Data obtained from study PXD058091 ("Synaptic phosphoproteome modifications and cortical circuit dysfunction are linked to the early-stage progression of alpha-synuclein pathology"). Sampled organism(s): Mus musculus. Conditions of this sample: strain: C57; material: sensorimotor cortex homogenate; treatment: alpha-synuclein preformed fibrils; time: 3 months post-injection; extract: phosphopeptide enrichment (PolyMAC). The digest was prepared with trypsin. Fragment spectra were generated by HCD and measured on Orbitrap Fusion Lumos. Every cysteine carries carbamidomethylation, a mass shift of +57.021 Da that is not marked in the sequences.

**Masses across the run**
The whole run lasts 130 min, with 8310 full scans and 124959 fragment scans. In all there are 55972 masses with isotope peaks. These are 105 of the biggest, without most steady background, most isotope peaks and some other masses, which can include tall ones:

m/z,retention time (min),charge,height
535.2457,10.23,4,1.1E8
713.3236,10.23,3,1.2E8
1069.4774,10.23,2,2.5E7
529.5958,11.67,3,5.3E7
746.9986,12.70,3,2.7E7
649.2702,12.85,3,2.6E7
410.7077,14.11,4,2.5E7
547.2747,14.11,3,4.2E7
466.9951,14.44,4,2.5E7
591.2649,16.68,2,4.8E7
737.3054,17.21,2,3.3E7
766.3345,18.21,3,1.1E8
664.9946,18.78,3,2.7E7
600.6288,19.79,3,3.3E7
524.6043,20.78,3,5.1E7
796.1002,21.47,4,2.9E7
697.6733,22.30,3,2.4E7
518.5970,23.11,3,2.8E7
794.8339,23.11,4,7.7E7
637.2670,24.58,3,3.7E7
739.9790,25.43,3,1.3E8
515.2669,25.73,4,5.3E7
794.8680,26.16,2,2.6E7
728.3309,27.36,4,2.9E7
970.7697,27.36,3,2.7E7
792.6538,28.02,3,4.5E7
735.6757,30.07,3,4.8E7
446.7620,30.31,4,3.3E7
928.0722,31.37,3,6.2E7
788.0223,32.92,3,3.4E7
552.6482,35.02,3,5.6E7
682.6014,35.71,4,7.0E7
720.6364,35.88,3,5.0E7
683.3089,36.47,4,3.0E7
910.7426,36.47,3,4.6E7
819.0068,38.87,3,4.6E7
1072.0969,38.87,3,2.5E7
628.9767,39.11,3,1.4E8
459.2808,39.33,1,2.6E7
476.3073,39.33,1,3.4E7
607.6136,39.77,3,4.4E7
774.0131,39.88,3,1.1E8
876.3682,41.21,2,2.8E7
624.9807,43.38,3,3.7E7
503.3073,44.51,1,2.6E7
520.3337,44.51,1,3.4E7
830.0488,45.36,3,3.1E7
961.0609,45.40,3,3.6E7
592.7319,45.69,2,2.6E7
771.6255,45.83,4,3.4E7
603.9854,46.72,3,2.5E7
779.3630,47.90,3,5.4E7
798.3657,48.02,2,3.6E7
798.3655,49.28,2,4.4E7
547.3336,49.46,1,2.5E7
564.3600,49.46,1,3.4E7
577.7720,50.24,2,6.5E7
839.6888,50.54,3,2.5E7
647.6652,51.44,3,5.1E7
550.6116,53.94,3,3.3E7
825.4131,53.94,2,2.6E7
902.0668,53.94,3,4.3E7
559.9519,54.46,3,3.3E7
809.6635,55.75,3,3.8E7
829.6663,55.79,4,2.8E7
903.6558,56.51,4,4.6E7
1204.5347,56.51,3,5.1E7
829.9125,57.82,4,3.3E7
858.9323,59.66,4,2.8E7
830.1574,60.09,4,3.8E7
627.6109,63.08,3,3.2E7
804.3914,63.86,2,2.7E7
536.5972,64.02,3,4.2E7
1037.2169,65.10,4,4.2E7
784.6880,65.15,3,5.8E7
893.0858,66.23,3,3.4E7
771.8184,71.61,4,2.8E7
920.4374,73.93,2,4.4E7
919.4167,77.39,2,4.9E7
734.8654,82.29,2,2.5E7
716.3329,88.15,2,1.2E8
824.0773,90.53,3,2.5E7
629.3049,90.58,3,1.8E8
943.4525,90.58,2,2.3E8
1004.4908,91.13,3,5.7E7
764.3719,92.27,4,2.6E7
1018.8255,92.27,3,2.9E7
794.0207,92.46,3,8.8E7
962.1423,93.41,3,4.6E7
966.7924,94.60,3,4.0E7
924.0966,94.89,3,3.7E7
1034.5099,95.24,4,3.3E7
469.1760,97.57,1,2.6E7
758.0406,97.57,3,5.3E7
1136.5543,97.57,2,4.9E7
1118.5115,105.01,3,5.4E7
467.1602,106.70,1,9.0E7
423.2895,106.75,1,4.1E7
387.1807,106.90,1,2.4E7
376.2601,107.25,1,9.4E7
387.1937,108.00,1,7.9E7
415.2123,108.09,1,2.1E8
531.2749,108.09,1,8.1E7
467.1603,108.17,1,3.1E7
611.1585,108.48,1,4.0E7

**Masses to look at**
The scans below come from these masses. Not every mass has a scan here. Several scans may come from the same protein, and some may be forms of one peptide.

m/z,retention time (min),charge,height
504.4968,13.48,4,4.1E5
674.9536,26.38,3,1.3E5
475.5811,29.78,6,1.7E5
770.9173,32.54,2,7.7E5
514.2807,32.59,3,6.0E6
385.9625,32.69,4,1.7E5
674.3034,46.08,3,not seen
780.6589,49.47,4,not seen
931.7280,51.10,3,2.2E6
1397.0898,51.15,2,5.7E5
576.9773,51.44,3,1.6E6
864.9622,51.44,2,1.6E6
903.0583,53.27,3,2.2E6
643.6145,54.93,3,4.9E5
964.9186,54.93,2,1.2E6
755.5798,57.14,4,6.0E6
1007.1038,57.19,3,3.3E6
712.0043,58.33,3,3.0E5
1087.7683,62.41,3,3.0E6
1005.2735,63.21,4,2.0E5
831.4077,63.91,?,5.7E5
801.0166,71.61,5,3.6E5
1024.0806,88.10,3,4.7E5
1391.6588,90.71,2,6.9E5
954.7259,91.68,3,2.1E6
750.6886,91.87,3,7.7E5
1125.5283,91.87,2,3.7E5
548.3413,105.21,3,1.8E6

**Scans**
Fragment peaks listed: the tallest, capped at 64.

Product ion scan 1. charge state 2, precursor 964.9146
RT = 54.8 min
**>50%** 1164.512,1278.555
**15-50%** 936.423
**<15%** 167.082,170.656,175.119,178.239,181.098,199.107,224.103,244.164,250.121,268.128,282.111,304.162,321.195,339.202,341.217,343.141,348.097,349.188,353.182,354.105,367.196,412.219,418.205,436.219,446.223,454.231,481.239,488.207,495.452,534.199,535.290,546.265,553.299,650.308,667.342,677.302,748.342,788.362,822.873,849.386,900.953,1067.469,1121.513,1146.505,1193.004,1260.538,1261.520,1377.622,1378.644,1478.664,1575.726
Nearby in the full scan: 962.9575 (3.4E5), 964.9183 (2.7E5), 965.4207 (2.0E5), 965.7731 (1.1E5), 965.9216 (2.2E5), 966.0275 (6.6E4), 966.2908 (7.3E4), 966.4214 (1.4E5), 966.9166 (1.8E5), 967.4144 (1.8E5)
Fragment assignments: 175.119: y1, 304.162: y2, 418.205: y3, 546.265: y4, 677.302: y5, 748.342: y6, 849.386: y7, 936.423: y8, 1067.469: y9, 1164.512: y10, 1278.555: y11, 1377.622: y12, 1478.664: y13, 1575.726: y14, 788.362: y14++, 354.105: b3, 1146.505: y10-H2O, 1260.538: y11-H2O, 1261.520: y11-NH3, 822.873: y15-H3PO4++, 353.182: b4-H3PO4, 454.231: b5-H3PO4, 534.199: b5-H2O, 553.299: b6-H3PO4, 667.342: b7-H3PO4, 181.098: int PT-H2O, 199.107: int PT, 343.141: int NPM, 412.219: int PTVN
First choice: SVS[+79.9663]PTVNPMSTAMQNER
Conf.: high
From: Bone morphogenetic protein receptor type-2 (Bmpr2, O35607)

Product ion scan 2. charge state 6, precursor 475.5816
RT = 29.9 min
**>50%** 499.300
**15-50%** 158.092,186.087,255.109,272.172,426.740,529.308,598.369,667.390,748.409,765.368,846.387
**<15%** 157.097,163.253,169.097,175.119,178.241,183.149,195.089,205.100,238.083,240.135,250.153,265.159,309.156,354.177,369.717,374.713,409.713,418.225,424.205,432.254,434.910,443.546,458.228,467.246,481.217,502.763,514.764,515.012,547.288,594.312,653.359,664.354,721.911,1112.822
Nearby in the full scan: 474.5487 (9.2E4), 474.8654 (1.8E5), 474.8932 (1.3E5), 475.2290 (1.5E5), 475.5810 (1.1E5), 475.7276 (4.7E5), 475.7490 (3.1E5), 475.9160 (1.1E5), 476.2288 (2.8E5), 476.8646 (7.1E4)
Fragment assignments: 175.119: y1, 432.254: y4, 529.308: y5, 265.159: y5++, 424.205: y12+++, 195.089: b2, 481.217: b5, 158.092: y1-NH3, 467.246: y9-H3PO4++, 502.763: y10-H3PO4++
First choice: GHSAQIAKPIRPGQHPAAS[+79.9663]PTHPGTVR
Conf.: moderate
Close rivals: GHSAQIAKPIRPGQHPAASPT[+79.9663]HPGTVR (very low); GHS[+79.9663]AQIAKPIRPGQHPAASPTHPGTVR (very low)
From: Kinesin-1 heavy chain (Kif5b, Q61768)

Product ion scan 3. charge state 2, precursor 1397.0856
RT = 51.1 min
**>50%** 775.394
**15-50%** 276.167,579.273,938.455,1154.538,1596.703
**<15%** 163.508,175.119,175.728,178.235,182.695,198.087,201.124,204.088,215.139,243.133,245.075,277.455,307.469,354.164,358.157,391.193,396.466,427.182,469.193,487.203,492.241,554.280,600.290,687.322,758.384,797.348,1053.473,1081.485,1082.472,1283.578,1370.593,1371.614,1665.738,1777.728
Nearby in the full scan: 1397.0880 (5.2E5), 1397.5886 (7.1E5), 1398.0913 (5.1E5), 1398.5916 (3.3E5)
Fragment assignments: 175.119: y1, 276.167: y2, 391.193: y3, 492.241: y4, 579.273: y5, 775.394: y7, 938.455: y8, 1053.473: y9, 1154.538: y10, 1283.578: y11, 1370.593: y12, 1596.703: y14, 243.133: b2, 487.203: b4, 600.290: b5, 687.322: b6, 1665.738: y15-H3PO4, 354.164: b3-H2O, 469.193: b4-H2O, 215.139: a2, 201.124: int LS, 245.075: int ED
First choice: EIEDLSQSQS[+79.9663]PESETDYPVSTDTR
Conf.: high
Close rivals: EIEDLSQS[+79.9663]QSPESETDYPVSTDTR (very low)
From: Neurobeachin (Nbea, Q9EPN1)

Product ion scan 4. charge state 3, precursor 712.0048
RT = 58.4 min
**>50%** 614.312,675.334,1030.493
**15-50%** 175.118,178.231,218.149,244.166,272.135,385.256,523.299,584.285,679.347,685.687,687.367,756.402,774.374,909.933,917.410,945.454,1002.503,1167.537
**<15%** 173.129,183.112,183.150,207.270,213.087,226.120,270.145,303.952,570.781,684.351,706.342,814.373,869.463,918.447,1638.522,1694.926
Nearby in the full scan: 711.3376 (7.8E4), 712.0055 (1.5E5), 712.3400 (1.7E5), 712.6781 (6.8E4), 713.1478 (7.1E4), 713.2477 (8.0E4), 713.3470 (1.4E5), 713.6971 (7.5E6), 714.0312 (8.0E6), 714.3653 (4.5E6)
Fragment assignments: 218.149: y2, 687.367: y7, 272.135: b2, 917.410: b8, 1030.493: b9, 584.285: b10++, 869.463: y9-H3PO4, 675.334: b12-H3PO4++, 774.374: b14-H3PO4++, 909.933: b17-H3PO4++, 945.454: b18-H3PO4++, 1002.503: a9, 679.347: precursor-H3PO4+++, 213.087: int DP, 270.145: int PTA
First choice: RDPFQESGLHLS[+79.9663]PTAAEAK
Conf.: very high
From: Na(+)/H(+) exchange regulatory cofactor NHE-RF2 (Nherf2, Q9JHL1)

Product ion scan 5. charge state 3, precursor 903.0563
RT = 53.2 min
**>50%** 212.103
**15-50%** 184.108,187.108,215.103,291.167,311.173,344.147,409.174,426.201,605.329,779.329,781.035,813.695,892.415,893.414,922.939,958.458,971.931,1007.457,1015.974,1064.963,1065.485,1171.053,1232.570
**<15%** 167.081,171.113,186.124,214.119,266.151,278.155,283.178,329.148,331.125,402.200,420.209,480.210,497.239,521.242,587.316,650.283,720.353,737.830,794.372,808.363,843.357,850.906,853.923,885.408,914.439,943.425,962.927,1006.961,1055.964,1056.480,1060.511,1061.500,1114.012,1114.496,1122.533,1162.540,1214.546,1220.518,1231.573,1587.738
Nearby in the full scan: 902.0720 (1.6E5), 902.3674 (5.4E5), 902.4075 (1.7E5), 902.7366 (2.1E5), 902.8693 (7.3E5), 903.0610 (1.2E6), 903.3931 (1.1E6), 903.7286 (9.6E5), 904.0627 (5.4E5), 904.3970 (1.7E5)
Fragment assignments: 291.167: y3, 420.209: y4, 605.329: y6, 720.353: y7, 1220.518: y22++, 171.113: b2, 186.124: y2-H2O, 187.108: y2-NH3, 402.200: y4-H2O, 587.316: y6-H2O, 1060.511: y10-H3PO4, 843.357: y15-H3PO4++, 943.425: y17-H3PO4++, 971.931: y18-H3PO4++, 1007.457: y19-H3PO4++, 1064.963: y20-H3PO4++, 1114.496: y21-H3PO4++, 794.372: b9-NH3, 311.173: int VPN, 329.148: int NVD, 331.125: int DAGS, 426.201: int PNVD, 497.239: int PNVDA
First choice: AVPNVDAGSIIS[+79.9663]DTERS[+79.9663]DDGKESGK
Conf.: low
Close rivals: AVPNVDAGSIISDT[+79.9663]ERS[+79.9663]DDGKESGK (very low); AVPNVDAGSIIS[+79.9663]DT[+79.9663]ERSDDGKESGK (very low)
From: Neurobeachin (Nbea, Q9EPN1)

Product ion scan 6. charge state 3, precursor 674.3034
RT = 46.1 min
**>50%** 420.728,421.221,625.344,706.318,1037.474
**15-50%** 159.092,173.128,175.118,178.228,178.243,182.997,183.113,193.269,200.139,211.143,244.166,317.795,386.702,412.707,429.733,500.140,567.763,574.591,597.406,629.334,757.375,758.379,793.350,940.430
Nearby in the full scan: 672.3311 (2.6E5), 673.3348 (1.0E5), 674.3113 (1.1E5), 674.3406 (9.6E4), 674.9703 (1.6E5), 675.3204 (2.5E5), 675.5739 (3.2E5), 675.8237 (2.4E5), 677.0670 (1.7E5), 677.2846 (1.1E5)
Fragment assignments: 244.166: y2, 706.318: y7, 793.350: y8, 1037.474: y10, 567.763: y11++, 200.139: a2
First choice: QVHAGNLS[+79.9663]PPFSGGSTCPK
Conf.: high
From: OTU domain-containing protein 7B (Otud7b, B2RUR8)

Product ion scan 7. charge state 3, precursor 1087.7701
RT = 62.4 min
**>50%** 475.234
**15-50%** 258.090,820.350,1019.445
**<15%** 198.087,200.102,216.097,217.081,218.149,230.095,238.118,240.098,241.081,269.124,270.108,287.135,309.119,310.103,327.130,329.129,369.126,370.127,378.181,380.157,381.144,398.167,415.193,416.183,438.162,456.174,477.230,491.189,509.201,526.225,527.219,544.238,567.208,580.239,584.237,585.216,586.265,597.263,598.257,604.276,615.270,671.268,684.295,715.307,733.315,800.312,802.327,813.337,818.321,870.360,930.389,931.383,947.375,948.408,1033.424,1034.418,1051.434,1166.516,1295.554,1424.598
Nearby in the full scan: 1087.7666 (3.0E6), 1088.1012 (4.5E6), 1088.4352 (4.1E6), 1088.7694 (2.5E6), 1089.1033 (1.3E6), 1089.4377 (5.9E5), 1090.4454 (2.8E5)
Fragment assignments: 218.149: y2, 378.181: y3, 475.234: y4, 238.118: y4++, 604.276: y5, 733.315: y6, 820.350: y7, 948.408: y8, 1019.445: y9, 1166.516: y10, 1295.554: y11, 1424.598: y12, 416.183: b4, 544.238: b5, 615.270: b6, 1051.434: b10, 586.265: y5-H2O, 715.307: y6-H2O, 930.389: y8-H2O, 931.383: y8-NH3, 270.108: b3-H2O, 398.167: b4-H2O, 526.225: b5-H2O, 597.263: b6-H2O, 684.295: b7-H2O, 813.337: b8-H2O, 870.360: b9-H2O, 1033.424: b10-H2O, 1034.418: b10-NH3, 198.087: int SQ-H2O, 200.102: int QA, 216.097: int SQ, 217.081: int SE, 230.095: int PC-CO, 258.090: int PC, 269.124: int GTQ-H2O, 287.135: int GTQ, 329.129: int PCA, 415.193: int GTQQ
First choice: EGTQQASEGYFSQS[+79.9663]QEEEFAQSEEPCAK
Conf.: low
Close rivals: EGTQQASEGYFS[+79.9663]QSQEEEFAQSEEPCAK (very low); EGTQQAS[+79.9663]EGYFSQSQEEEFAQSEEPCAK (very low)
From: a variant or close relative of Drebrin (Dbn1, Q9QXS6)

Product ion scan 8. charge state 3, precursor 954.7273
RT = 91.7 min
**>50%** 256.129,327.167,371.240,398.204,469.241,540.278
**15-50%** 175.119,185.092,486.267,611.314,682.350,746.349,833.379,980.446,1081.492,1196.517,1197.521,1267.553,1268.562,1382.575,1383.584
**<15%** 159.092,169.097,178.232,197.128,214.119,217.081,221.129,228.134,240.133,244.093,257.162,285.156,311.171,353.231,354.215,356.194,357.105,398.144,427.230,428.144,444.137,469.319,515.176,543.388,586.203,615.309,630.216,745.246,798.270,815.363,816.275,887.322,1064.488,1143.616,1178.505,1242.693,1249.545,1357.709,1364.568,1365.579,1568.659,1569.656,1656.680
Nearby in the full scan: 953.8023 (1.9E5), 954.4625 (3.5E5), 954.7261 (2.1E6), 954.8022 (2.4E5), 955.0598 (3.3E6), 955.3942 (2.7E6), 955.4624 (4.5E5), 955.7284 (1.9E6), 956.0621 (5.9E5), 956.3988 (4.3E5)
Fragment assignments: 175.119: y1, 371.240: y3, 486.267: y4, 615.309: y5, 746.349: y6, 833.379: y7, 980.446: y8, 1081.492: y9, 1196.517: y10, 1267.553: y11, 1382.575: y12, 1568.659: y13, 185.092: b2, 256.129: b3, 327.167: b4, 398.204: b5, 469.241: b6, 540.278: b7, 611.314: b8, 682.350: b9, 257.162: y2-NH3, 353.231: y3-H2O, 354.215: y3-NH3, 815.363: y7-H2O, 1178.505: y10-H2O, 1249.545: y11-H2O, 1364.568: y12-H2O, 228.134: a3, 197.128: int PV, 214.119: int AAA, 217.081: int DT, 244.093: int AGD, 285.156: int AAAA, 159.092: imm W, 1197.521: y10 isotope, 1268.562: y11 isotope, 1365.579: y12-H2O isotope, 1383.584: y12 isotope, 1569.656: y13 isotope
First choice: [+42.0106]-AAAAAAAAAAGDS[+79.9663]DSWDADTFSMEDPVR
Conf.: moderate
Close rivals: [+42.0106]-AAAAAAAAAAGDSDS[+79.9663]WDADTFSMEDPVR (very low)
From: Eukaryotic translation initiation factor 3 subunit J-A (Eif3j1, Q3UGC7) (or a close relative)

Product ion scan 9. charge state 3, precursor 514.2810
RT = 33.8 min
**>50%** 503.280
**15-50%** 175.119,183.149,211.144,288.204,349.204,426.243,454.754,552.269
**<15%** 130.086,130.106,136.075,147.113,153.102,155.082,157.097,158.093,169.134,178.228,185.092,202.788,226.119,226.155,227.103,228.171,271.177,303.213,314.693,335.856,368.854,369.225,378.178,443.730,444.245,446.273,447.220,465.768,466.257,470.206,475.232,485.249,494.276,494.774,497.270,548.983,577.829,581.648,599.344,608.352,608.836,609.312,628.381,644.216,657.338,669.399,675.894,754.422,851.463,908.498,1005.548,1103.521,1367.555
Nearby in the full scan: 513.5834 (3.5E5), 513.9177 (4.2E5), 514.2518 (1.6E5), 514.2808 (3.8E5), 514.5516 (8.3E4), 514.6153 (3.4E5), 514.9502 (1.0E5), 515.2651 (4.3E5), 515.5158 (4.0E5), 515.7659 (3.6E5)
Fragment assignments: 175.119: y1, 303.213: y2, 628.381: y5, 314.693: y5++, 475.232: y8++, 1103.521: y10, 552.269: y10++, 657.338: y12++, 228.171: b2, 158.093: y1-NH3, 349.204: y6-H3PO4++, 754.422: y7-H3PO4, 851.463: y8-H3PO4, 426.243: y8-H3PO4++, 908.498: y9-H3PO4, 454.754: y9-H3PO4++, 1005.548: y10-H3PO4, 503.280: y10-H3PO4++, 608.352: y12-H3PO4++, 211.144: b2-NH3, 155.082: int PG, 227.103: int PE
First choice: KVPLPGPGS[+79.9663]PEVKR
Conf.: very high
From: Caskin-1 (Caskin1, Q6P9K8)

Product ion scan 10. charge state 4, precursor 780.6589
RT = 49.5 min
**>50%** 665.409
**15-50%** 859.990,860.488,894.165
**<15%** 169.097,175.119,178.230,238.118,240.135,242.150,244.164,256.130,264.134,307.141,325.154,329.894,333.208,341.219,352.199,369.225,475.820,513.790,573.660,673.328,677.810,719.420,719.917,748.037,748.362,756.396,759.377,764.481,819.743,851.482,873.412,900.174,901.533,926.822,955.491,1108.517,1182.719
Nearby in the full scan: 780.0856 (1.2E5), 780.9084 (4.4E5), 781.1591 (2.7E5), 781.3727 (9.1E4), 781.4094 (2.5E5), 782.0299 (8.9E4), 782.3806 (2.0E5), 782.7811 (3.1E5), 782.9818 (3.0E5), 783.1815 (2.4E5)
Fragment assignments: 175.119: y1, 369.225: y3, 665.409: y6, 333.208: y6++, 764.481: y7, 901.533: y8, 1182.719: y11, 719.420: y14++, 859.990: y17++, 573.660: y17+++, 955.491: y28+++, 756.396: y30++++, 169.097: b2, 256.130: b3, 352.199: y3-NH3, 851.482: y17-NH3++, 238.118: b3-H2O, 325.154: b4-H3PO4, 719.917: y14++ isotope, 860.488: y17++ isotope
First choice: PASS[+79.9663]PPSQSASPVKPPSPGTPALHVPAKPPR
Conf.: low
Close rivals: PASSPPSQSAS[+79.9663]PVKPPSPGTPALHVPAKPPR (very low); PASSPPSQS[+79.9663]ASPVKPPSPGTPALHVPAKPPR (very low); PASSPPS[+79.9663]QSASPVKPPSPGTPALHVPAKPPR (very low)
From: Caskin-1 (Caskin1, Q6P9K8)

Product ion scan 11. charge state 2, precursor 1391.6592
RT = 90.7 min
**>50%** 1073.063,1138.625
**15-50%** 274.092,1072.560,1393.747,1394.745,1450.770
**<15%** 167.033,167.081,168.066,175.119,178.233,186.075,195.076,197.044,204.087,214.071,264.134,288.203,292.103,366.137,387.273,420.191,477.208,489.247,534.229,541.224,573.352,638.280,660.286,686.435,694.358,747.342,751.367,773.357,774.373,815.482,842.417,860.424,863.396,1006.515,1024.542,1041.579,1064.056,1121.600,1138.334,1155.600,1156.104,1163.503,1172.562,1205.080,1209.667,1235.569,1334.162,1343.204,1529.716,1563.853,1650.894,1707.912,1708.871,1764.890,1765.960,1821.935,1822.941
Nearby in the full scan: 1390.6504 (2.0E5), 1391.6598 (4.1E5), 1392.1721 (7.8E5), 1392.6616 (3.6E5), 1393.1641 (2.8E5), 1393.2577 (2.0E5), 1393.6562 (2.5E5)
Fragment assignments: 175.119: y1, 288.203: y2, 387.273: y3, 573.352: y4, 686.435: y5, 815.482: y6, 1041.579: y8, 1138.625: y9, 1209.667: y10, 1393.747: y12, 1450.770: y13, 1563.853: y14, 1650.894: y15, 1707.912: y16, 1821.935: y18, 1072.560: y21++, 1024.542: y8-NH3, 1121.600: y9-NH3, 1064.056: y21-NH3++, 1155.600: y23-H3PO4++, 541.224: b6-H3PO4, 638.280: b7-H3PO4, 863.396: b9-H3PO4, 1073.063: y21++ isotope, 1156.104: y23-H3PO4++ isotope, 1394.745: y12 isotope, 1822.941: y18 isotope
First choice: TGSEPS[+79.9663]PPQGGGSLGPSAPPEEIWVLR
Conf.: high
From: Caskin-1 (Caskin1, Q6P9K8)

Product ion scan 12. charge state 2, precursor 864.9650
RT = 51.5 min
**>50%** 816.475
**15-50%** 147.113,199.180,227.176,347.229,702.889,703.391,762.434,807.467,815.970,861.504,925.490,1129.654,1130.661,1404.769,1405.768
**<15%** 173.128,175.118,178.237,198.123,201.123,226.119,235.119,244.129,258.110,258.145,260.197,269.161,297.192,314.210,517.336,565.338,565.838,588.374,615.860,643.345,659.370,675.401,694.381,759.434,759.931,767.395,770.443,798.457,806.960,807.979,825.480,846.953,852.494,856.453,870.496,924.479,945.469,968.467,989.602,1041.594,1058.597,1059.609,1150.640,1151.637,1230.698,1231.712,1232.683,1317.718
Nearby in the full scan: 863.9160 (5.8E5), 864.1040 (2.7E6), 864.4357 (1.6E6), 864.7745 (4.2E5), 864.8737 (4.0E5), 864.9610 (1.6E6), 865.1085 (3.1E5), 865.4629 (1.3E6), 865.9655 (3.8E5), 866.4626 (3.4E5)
Fragment assignments: 147.113: y1, 260.197: y2, 347.229: y3, 517.336: y5, 588.374: y6, 675.401: y7, 762.434: y8, 861.504: y9, 989.602: y10, 227.176: b2, 314.210: b3, 1129.654: y12-H3PO4, 565.338: y12-H3PO4++, 1230.698: y13-H3PO4, 615.860: y13-H3PO4++, 1317.718: y14-H3PO4, 659.370: y14-H3PO4++, 1404.769: y15-H3PO4, 702.889: y15-H3PO4++, 759.434: y16-H3PO4++, 770.443: b8-H3PO4, 199.180: a2, 815.970: precursor-H3PO4++, 856.453: precursor-NH3++, 173.128: int LS-CO, 201.123: int LS, 258.145: int GLS, 565.838: y12-H3PO4++ isotope, 703.391: y15-H3PO4++ isotope, 759.931: y16-H3PO4++ isotope, 1130.661: y12-H3PO4 isotope, 1231.712: y13-H3PO4 isotope, 1405.768: y15-H3PO4 isotope
First choice: ILSSTAS[+79.9663]KVSSAGLSLK
Conf.: high
Close rivals: ILSST[+79.9663]ASKVSSAGLSLK (very low)
From: Alpha-internexin (Ina, P46660)

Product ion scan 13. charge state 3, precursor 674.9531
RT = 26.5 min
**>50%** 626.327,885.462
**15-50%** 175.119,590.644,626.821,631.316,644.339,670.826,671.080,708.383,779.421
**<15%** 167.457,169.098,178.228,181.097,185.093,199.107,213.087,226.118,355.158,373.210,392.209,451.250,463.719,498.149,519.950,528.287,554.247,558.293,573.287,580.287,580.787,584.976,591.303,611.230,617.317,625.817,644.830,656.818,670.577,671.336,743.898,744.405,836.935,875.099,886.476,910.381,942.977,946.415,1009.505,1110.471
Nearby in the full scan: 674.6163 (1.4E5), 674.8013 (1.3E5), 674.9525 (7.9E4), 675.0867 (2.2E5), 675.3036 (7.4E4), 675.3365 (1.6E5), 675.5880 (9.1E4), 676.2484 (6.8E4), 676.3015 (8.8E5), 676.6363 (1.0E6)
Fragment assignments: no ion series assigned
First choice: unidentified

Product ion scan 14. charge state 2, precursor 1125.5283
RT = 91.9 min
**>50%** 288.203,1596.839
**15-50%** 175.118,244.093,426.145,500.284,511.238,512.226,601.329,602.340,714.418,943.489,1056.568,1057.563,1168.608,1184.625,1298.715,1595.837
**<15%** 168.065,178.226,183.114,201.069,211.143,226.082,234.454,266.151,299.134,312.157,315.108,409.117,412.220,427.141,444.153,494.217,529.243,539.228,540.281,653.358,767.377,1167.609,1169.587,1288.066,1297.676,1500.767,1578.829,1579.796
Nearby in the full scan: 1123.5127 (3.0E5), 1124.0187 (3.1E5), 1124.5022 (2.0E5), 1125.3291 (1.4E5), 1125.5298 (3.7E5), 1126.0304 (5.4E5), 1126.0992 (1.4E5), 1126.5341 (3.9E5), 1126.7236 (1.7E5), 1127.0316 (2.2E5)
Fragment assignments: 175.118: y1, 288.203: y2, 500.284: y4, 601.329: y5, 714.418: y6, 943.489: y8, 1056.568: y9, 1184.625: y10, 1595.837: y14, 244.093: b2, 1167.609: y10-NH3, 1578.829: y14-NH3, 226.082: b2-H2O, 444.153: b4-H3PO4, 211.143: int LP, 299.134: int PSN, 412.220: int LPSN, 540.281: int PSNLQ, 653.358: int PSNLQL, 1057.563: y9 isotope
First choice: ENMS[+79.9663]LPSNLQLNDLTPDLR
Conf.: high
From: Transmembrane protein 25 (Tmem25, Q9DCF1)

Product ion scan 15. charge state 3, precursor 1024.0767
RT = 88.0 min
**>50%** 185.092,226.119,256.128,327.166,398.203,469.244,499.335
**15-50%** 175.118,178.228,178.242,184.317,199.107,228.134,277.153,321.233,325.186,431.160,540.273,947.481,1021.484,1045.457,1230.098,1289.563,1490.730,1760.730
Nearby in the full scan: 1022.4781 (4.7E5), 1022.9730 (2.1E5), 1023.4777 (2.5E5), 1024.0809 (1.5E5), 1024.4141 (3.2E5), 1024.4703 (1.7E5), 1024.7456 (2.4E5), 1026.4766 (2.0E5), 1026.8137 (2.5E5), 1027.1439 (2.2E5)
Fragment assignments: 499.335: y4, 1289.563: y10, 185.092: b2, 256.128: b3, 327.166: b4, 398.203: b5, 469.244: b6, 540.273: b7, 228.134: a3
First choice: [+42.0106]-AAAAAAAAAAGDS[+79.9663]DSWDADTFS[+79.9663]MEDPVRK
Conf.: very low
Close rivals: [+42.0106]-AAAAAAAAAAGDSDS[+79.9663]WDADTFS[+79.9663]MEDPVRK (very low); [+42.0106]-AAAAAAAAAAGDS[+79.9663]DSWDADT[+79.9663]FSMEDPVRK (very low); [+42.0106]-AAAAAAAAAAGDSDS[+79.9663]WDADT[+79.9663]FSMEDPVRK (very low)
From: Eukaryotic translation initiation factor 3 subunit J-A (Eif3j1, Q3UGC7) (or a close relative)

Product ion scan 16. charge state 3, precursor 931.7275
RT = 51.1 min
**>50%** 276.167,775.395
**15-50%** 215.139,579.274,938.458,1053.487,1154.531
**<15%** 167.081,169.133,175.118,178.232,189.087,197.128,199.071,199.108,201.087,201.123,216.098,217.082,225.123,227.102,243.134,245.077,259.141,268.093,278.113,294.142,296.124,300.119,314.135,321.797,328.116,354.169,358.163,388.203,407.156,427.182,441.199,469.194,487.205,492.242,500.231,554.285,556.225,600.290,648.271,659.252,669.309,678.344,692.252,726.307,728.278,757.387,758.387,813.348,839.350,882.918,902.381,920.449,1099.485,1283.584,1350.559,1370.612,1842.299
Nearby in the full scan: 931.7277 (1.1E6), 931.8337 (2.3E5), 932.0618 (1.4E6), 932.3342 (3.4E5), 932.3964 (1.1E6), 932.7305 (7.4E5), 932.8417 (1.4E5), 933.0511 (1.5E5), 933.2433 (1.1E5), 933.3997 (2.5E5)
Same neutral mass as scan 3, in a different charge state and at about the same time. Recurring here: scan 3's y4, y5, y7, y8, y9, y10, y11 and y12.
Fragment assignments: 175.118: y1, 276.167: y2, 492.242: y4, 579.274: y5, 678.344: y6, 775.395: y7, 388.203: y7++, 938.458: y8, 1053.487: y9, 1154.531: y10, 1283.584: y11, 1370.612: y12, 243.134: b2, 487.205: b4, 600.290: b5, 259.141: y2-NH3, 757.387: y7-H2O, 920.449: y8-H2O, 225.123: b2-H2O, 354.169: b3-H2O, 469.194: b4-H2O, 669.309: b6-H2O, 1099.485: b10-H3PO4, 215.139: a2, 169.133: int PV-CO, 189.087: int ST, 197.128: int PV, 199.071: int ES-H2O, 199.108: int PE-CO, 201.123: int LS, 216.098: int SQ, 217.082: int ES, 227.102: int PE, 245.077: int ED, 296.124: int PES-H2O, 314.135: int PES, 358.163: int IED, 659.252: int PESETD
First choice: EIEDLSQSQS[+79.9663]PESETDYPVSTDTR
Conf.: moderate
Close rivals: EIEDLSQS[+79.9663]QSPESETDYPVSTDTR (very low); EIEDLS[+79.9663]QSQSPESETDYPVSTDTR (very low)
From: Neurobeachin (Nbea, Q9EPN1)

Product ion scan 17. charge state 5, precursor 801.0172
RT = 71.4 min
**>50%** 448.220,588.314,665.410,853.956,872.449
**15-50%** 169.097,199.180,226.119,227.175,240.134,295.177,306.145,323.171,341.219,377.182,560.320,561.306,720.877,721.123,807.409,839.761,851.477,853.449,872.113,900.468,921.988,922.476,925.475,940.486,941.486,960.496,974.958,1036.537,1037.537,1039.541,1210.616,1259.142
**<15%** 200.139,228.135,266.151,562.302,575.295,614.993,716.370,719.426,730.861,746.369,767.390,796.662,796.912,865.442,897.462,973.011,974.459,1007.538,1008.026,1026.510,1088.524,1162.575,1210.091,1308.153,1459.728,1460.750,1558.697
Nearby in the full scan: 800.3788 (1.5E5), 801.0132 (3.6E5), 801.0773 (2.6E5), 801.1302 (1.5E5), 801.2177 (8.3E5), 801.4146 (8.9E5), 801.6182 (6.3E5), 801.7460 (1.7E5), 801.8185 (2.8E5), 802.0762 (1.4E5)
Fragment assignments: 665.410: y6, 719.426: y14++, 306.145: b3, 377.182: b4, 448.220: b5, 561.306: b6, 851.477: y17-NH3++
First choice: [-17.0265]-QPPAALIKPASS[+79.9663]PPSQSAS[+79.9663]PVKPPSPGTPALHVPAKPPR
Conf.: very low
Close rivals: [-17.0265]-QPPAALIKPASS[+79.9663]PPSQSASPVKPPS[+79.9663]PGTPALHVPAKPPR (very low)
From: Caskin-1 (Caskin1, Q6P9K8), if the peptide is right

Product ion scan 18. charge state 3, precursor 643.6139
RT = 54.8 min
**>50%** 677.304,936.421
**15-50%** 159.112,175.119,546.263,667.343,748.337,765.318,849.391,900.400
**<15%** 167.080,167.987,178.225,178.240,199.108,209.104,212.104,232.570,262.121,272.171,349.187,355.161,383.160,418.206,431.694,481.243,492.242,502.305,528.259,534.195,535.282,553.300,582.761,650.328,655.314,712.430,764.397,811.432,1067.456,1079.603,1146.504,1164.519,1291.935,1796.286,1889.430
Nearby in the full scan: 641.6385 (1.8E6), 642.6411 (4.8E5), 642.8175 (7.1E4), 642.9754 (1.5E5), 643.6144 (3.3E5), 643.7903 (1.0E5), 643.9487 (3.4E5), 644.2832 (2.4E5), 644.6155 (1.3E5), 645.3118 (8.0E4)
Same neutral mass as scan 1, in a different charge state and at about the same time. The peaks in common include that scan's y3, y4, y5, y6, y7, y8, y9 and y10.
Fragment assignments: 175.119: y1, 418.206: y3, 546.263: y4, 677.304: y5, 748.337: y6, 849.391: y7, 936.421: y8, 1067.456: y9, 1164.519: y10, 582.761: y10++, 765.318: b7, 528.259: y4-H2O, 1146.504: y10-H2O, 534.195: b5-H2O, 553.300: b6-H3PO4, 667.343: b7-H3PO4, 764.397: b8-H3PO4, 159.112: a2, 199.108: int PT, 212.104: int NP
First choice: SVS[+79.9663]PTVNPMSTAMQNER
Conf.: low
Close rivals: S[+79.9663]VSPTVNPMSTAMQNER (very low); SVSPT[+79.9663]VNPMSTAMQNER (very low)
From: Bone morphogenetic protein receptor type-2 (Bmpr2, O35607)

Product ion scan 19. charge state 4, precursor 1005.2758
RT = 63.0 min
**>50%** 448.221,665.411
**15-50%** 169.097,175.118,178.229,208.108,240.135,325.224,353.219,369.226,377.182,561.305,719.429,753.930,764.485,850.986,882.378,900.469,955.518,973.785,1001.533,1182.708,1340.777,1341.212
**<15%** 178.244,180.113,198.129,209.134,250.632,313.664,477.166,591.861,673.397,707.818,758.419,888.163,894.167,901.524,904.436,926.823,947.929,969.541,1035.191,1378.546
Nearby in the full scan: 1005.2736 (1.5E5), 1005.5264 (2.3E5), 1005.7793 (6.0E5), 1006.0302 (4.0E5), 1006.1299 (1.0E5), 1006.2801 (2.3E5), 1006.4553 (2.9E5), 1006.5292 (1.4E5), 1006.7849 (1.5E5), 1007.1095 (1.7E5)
Fragment assignments: 175.118: y1, 369.226: y3, 665.411: y6, 764.485: y7, 901.524: y8, 1182.708: y11, 591.861: y11++, 1340.777: y13, 719.429: y14++, 753.930: y15-H3PO4++, 850.986: y17-H3PO4++, 955.518: y18-NH3++, 208.108: b2-H2O, 377.182: b4-NH3, 448.221: b5-NH3, 561.305: b6-NH3, 673.397: b7-H2O, 169.097: int PA, 240.135: int PAA, 325.224: int PVK, 353.219: int PAAL
First choice: QPPAALIKPASS[+79.9663]PPSQSASPVKPPS[+79.9663]PGTPALHVPAKPPR
Conf.: low
Close rivals: QPPAALIKPASSPPSQSAS[+79.9663]PVKPPS[+79.9663]PGTPALHVPAKPPR (very low); QPPAALIKPAS[+79.9663]SPPSQSASPVKPPS[+79.9663]PGTPALHVPAKPPR (very low); QPPAALIKPASSPPSQS[+79.9663]ASPVKPPS[+79.9663]PGTPALHVPAKPPR (very low)
From: Caskin-1 (Caskin1, Q6P9K8), if the peptide is right

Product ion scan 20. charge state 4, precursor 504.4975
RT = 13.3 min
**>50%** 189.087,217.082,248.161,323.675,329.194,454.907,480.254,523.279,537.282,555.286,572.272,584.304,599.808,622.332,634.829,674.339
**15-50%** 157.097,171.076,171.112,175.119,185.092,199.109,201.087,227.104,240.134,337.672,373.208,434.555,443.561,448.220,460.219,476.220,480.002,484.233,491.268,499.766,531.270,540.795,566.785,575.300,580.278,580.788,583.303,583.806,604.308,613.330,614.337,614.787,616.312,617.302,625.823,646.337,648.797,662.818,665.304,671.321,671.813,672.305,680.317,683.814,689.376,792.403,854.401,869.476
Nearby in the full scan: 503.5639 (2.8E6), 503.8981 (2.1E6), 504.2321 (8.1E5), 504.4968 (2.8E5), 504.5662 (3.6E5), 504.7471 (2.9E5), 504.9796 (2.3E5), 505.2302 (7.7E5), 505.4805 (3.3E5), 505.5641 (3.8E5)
Fragment assignments: 175.119: y1, 329.194: y3, 555.286: y5, 572.272: y10++, 671.321: y12++, 480.254: b4, 537.282: b5, 674.339: b6, 337.672: b6++, 792.403: y8-H3PO4, 523.279: y10-H3PO4++, 622.332: y12-H3PO4++, 480.002: precursor-H3PO4++++
First choice: RPPEGHPTPRPAS[+79.9663]PEPGR
Conf.: high
From: Caskin-1 (Caskin1, Q6P9K8)

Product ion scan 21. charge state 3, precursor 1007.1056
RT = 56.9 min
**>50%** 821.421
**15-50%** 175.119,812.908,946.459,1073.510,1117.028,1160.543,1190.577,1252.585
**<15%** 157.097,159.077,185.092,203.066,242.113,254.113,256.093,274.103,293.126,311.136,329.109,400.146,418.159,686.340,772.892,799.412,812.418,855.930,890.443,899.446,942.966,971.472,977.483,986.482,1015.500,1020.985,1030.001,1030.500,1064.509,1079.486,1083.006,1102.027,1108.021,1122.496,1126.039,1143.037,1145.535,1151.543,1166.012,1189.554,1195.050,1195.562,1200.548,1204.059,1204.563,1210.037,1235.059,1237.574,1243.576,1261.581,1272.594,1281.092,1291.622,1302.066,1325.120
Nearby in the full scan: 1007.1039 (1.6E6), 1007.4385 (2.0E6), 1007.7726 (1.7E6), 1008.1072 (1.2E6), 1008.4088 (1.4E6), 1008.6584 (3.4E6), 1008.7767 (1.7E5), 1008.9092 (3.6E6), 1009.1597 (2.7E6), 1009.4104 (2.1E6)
Fragment assignments: 175.119: y1, 686.340: y5, 946.459: y7, 1190.577: y9, 1291.622: y10, 772.892: y12++, 821.421: y13++, 1122.496: y19++, 1166.012: y20++, 159.077: b2, 274.103: b3, 418.159: b5, 812.418: y13-H2O++, 812.908: y13-NH3++, 855.930: y14-H3PO4++, 899.446: y15-H3PO4++, 942.966: y16-H3PO4++, 986.482: y17-H3PO4++, 1030.001: y18-H3PO4++, 1073.510: y19-H3PO4++, 1117.028: y20-H3PO4++, 1160.543: y21-H3PO4++, 1204.059: y22-H3PO4++, 1252.585: y23-H3PO4++, 1281.092: y24-H3PO4++, 256.093: b3-H2O, 400.146: b5-H2O, 157.097: int PS-CO, 185.092: int PS, 203.066: int SD, 242.113: int SGP, 1030.500: y18-H3PO4++ isotope, 1204.563: y22-H3PO4++ isotope
First choice: ASDSGPSSSSSSSSS[+79.9663]PPRTPFPYITCHR
Conf.: very high
From: Drebrin (Dbn1, Q9QXS6)

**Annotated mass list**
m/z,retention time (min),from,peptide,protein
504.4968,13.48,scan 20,RPPEGHPTPRPAS[+79.9663]PEPGR,Caskin1
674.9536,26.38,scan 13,unknown,-
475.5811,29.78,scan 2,GHSAQIAKPIRPGQHPAAS[+79.9663]PTHPGTVR (site uncertain),Kif5b
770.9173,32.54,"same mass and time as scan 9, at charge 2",KVPLPGPGS[+79.9663]PEVKR,Caskin1
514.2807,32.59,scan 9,KVPLPGPGS[+79.9663]PEVKR,Caskin1
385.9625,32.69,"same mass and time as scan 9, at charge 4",KVPLPGPGS[+79.9663]PEVKR,Caskin1
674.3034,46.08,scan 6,QVHAGNLS[+79.9663]PPFSGGSTCPK,Otud7b
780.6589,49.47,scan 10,PASS[+79.9663]PPSQSASPVKPPSPGTPALHVPAKPPR (site uncertain),Caskin1
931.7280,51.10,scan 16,EIEDLSQSQS[+79.9663]PESETDYPVSTDTR (site uncertain),Nbea
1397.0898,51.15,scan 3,EIEDLSQSQS[+79.9663]PESETDYPVSTDTR (site uncertain),Nbea
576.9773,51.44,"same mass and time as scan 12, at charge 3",ILSSTAS[+79.9663]KVSSAGLSLK (site uncertain),Ina
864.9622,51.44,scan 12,ILSSTAS[+79.9663]KVSSAGLSLK (site uncertain),Ina
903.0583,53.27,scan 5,AVPNVDAGSIIS[+79.9663]DTERS[+79.9663]DDGKESGK (site uncertain),Nbea
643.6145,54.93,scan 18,SVS[+79.9663]PTVNPMSTAMQNER (site uncertain),Bmpr2
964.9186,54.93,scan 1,SVS[+79.9663]PTVNPMSTAMQNER,Bmpr2
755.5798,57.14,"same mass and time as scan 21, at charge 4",ASDSGPSSSSSSSSS[+79.9663]PPRTPFPYITCHR,Dbn1
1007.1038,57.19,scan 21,ASDSGPSSSSSSSSS[+79.9663]PPRTPFPYITCHR,Dbn1
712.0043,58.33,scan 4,RDPFQESGLHLS[+79.9663]PTAAEAK,Nherf2
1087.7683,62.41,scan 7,EGTQQASEGYFSQS[+79.9663]QEEEFAQSEEPCAK (site uncertain),a variant or close relative of Dbn1
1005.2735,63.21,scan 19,QPPAALIKPASS[+79.9663]PPSQSASPVKPPS[+79.9663]PGTPALHVPAKPPR (only a guess),"Caskin1, if the peptide is right"
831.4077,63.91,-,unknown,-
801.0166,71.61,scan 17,[-17.0265]-QPPAALIKPASS[+79.9663]PPSQSAS[+79.9663]PVKPPSPGTPALHVPAKPPR (only a guess),"Caskin1, if the peptide is right"
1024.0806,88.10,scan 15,[+42.0106]-AAAAAAAAAAGDS[+79.9663]DSWDADTFS[+79.9663]MEDPVRK (site uncertain),Eif3j1 (or a close relative)
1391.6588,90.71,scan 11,TGSEPS[+79.9663]PPQGGGSLGPSAPPEEIWVLR,Caskin1
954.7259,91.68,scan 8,[+42.0106]-AAAAAAAAAAGDS[+79.9663]DSWDADTFSMEDPVR (site uncertain),Eif3j1 (or a close relative)
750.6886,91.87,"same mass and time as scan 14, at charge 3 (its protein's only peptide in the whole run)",ENMS[+79.9663]LPSNLQLNDLTPDLR,Tmem25 (rests on one peptide)
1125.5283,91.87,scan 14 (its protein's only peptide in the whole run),ENMS[+79.9663]LPSNLQLNDLTPDLR,Tmem25 (rests on one peptide)
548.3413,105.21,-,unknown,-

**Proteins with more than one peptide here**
- Scans 3, 5 and 16: 2 peptides of Neurobeachin (Nbea, Q9EPN1). These scans cover residues 992-1015 and 1241-1265 of its 2936 residues.
- Scans 7 and 21: 2 peptides of Drebrin (Dbn1, Q9QXS6) or of its close relatives.
- Scans 8 and 15: 2 peptides of Eukaryotic translation initiation factor 3 subunit J-A (Eif3j1, Q3UGC7). These scans cover residues 2-30 of its 261 residues. Each could also come from a close relative.
- Scans 9, 10, 11 and 20: 4 peptides of Caskin-1 (Caskin1, Q6P9K8). These scans cover residues 353-379, 1024-1041, 1251-1264 and 1316-1346 of its 1431 residues. Scans 17 and 19 may belong here too.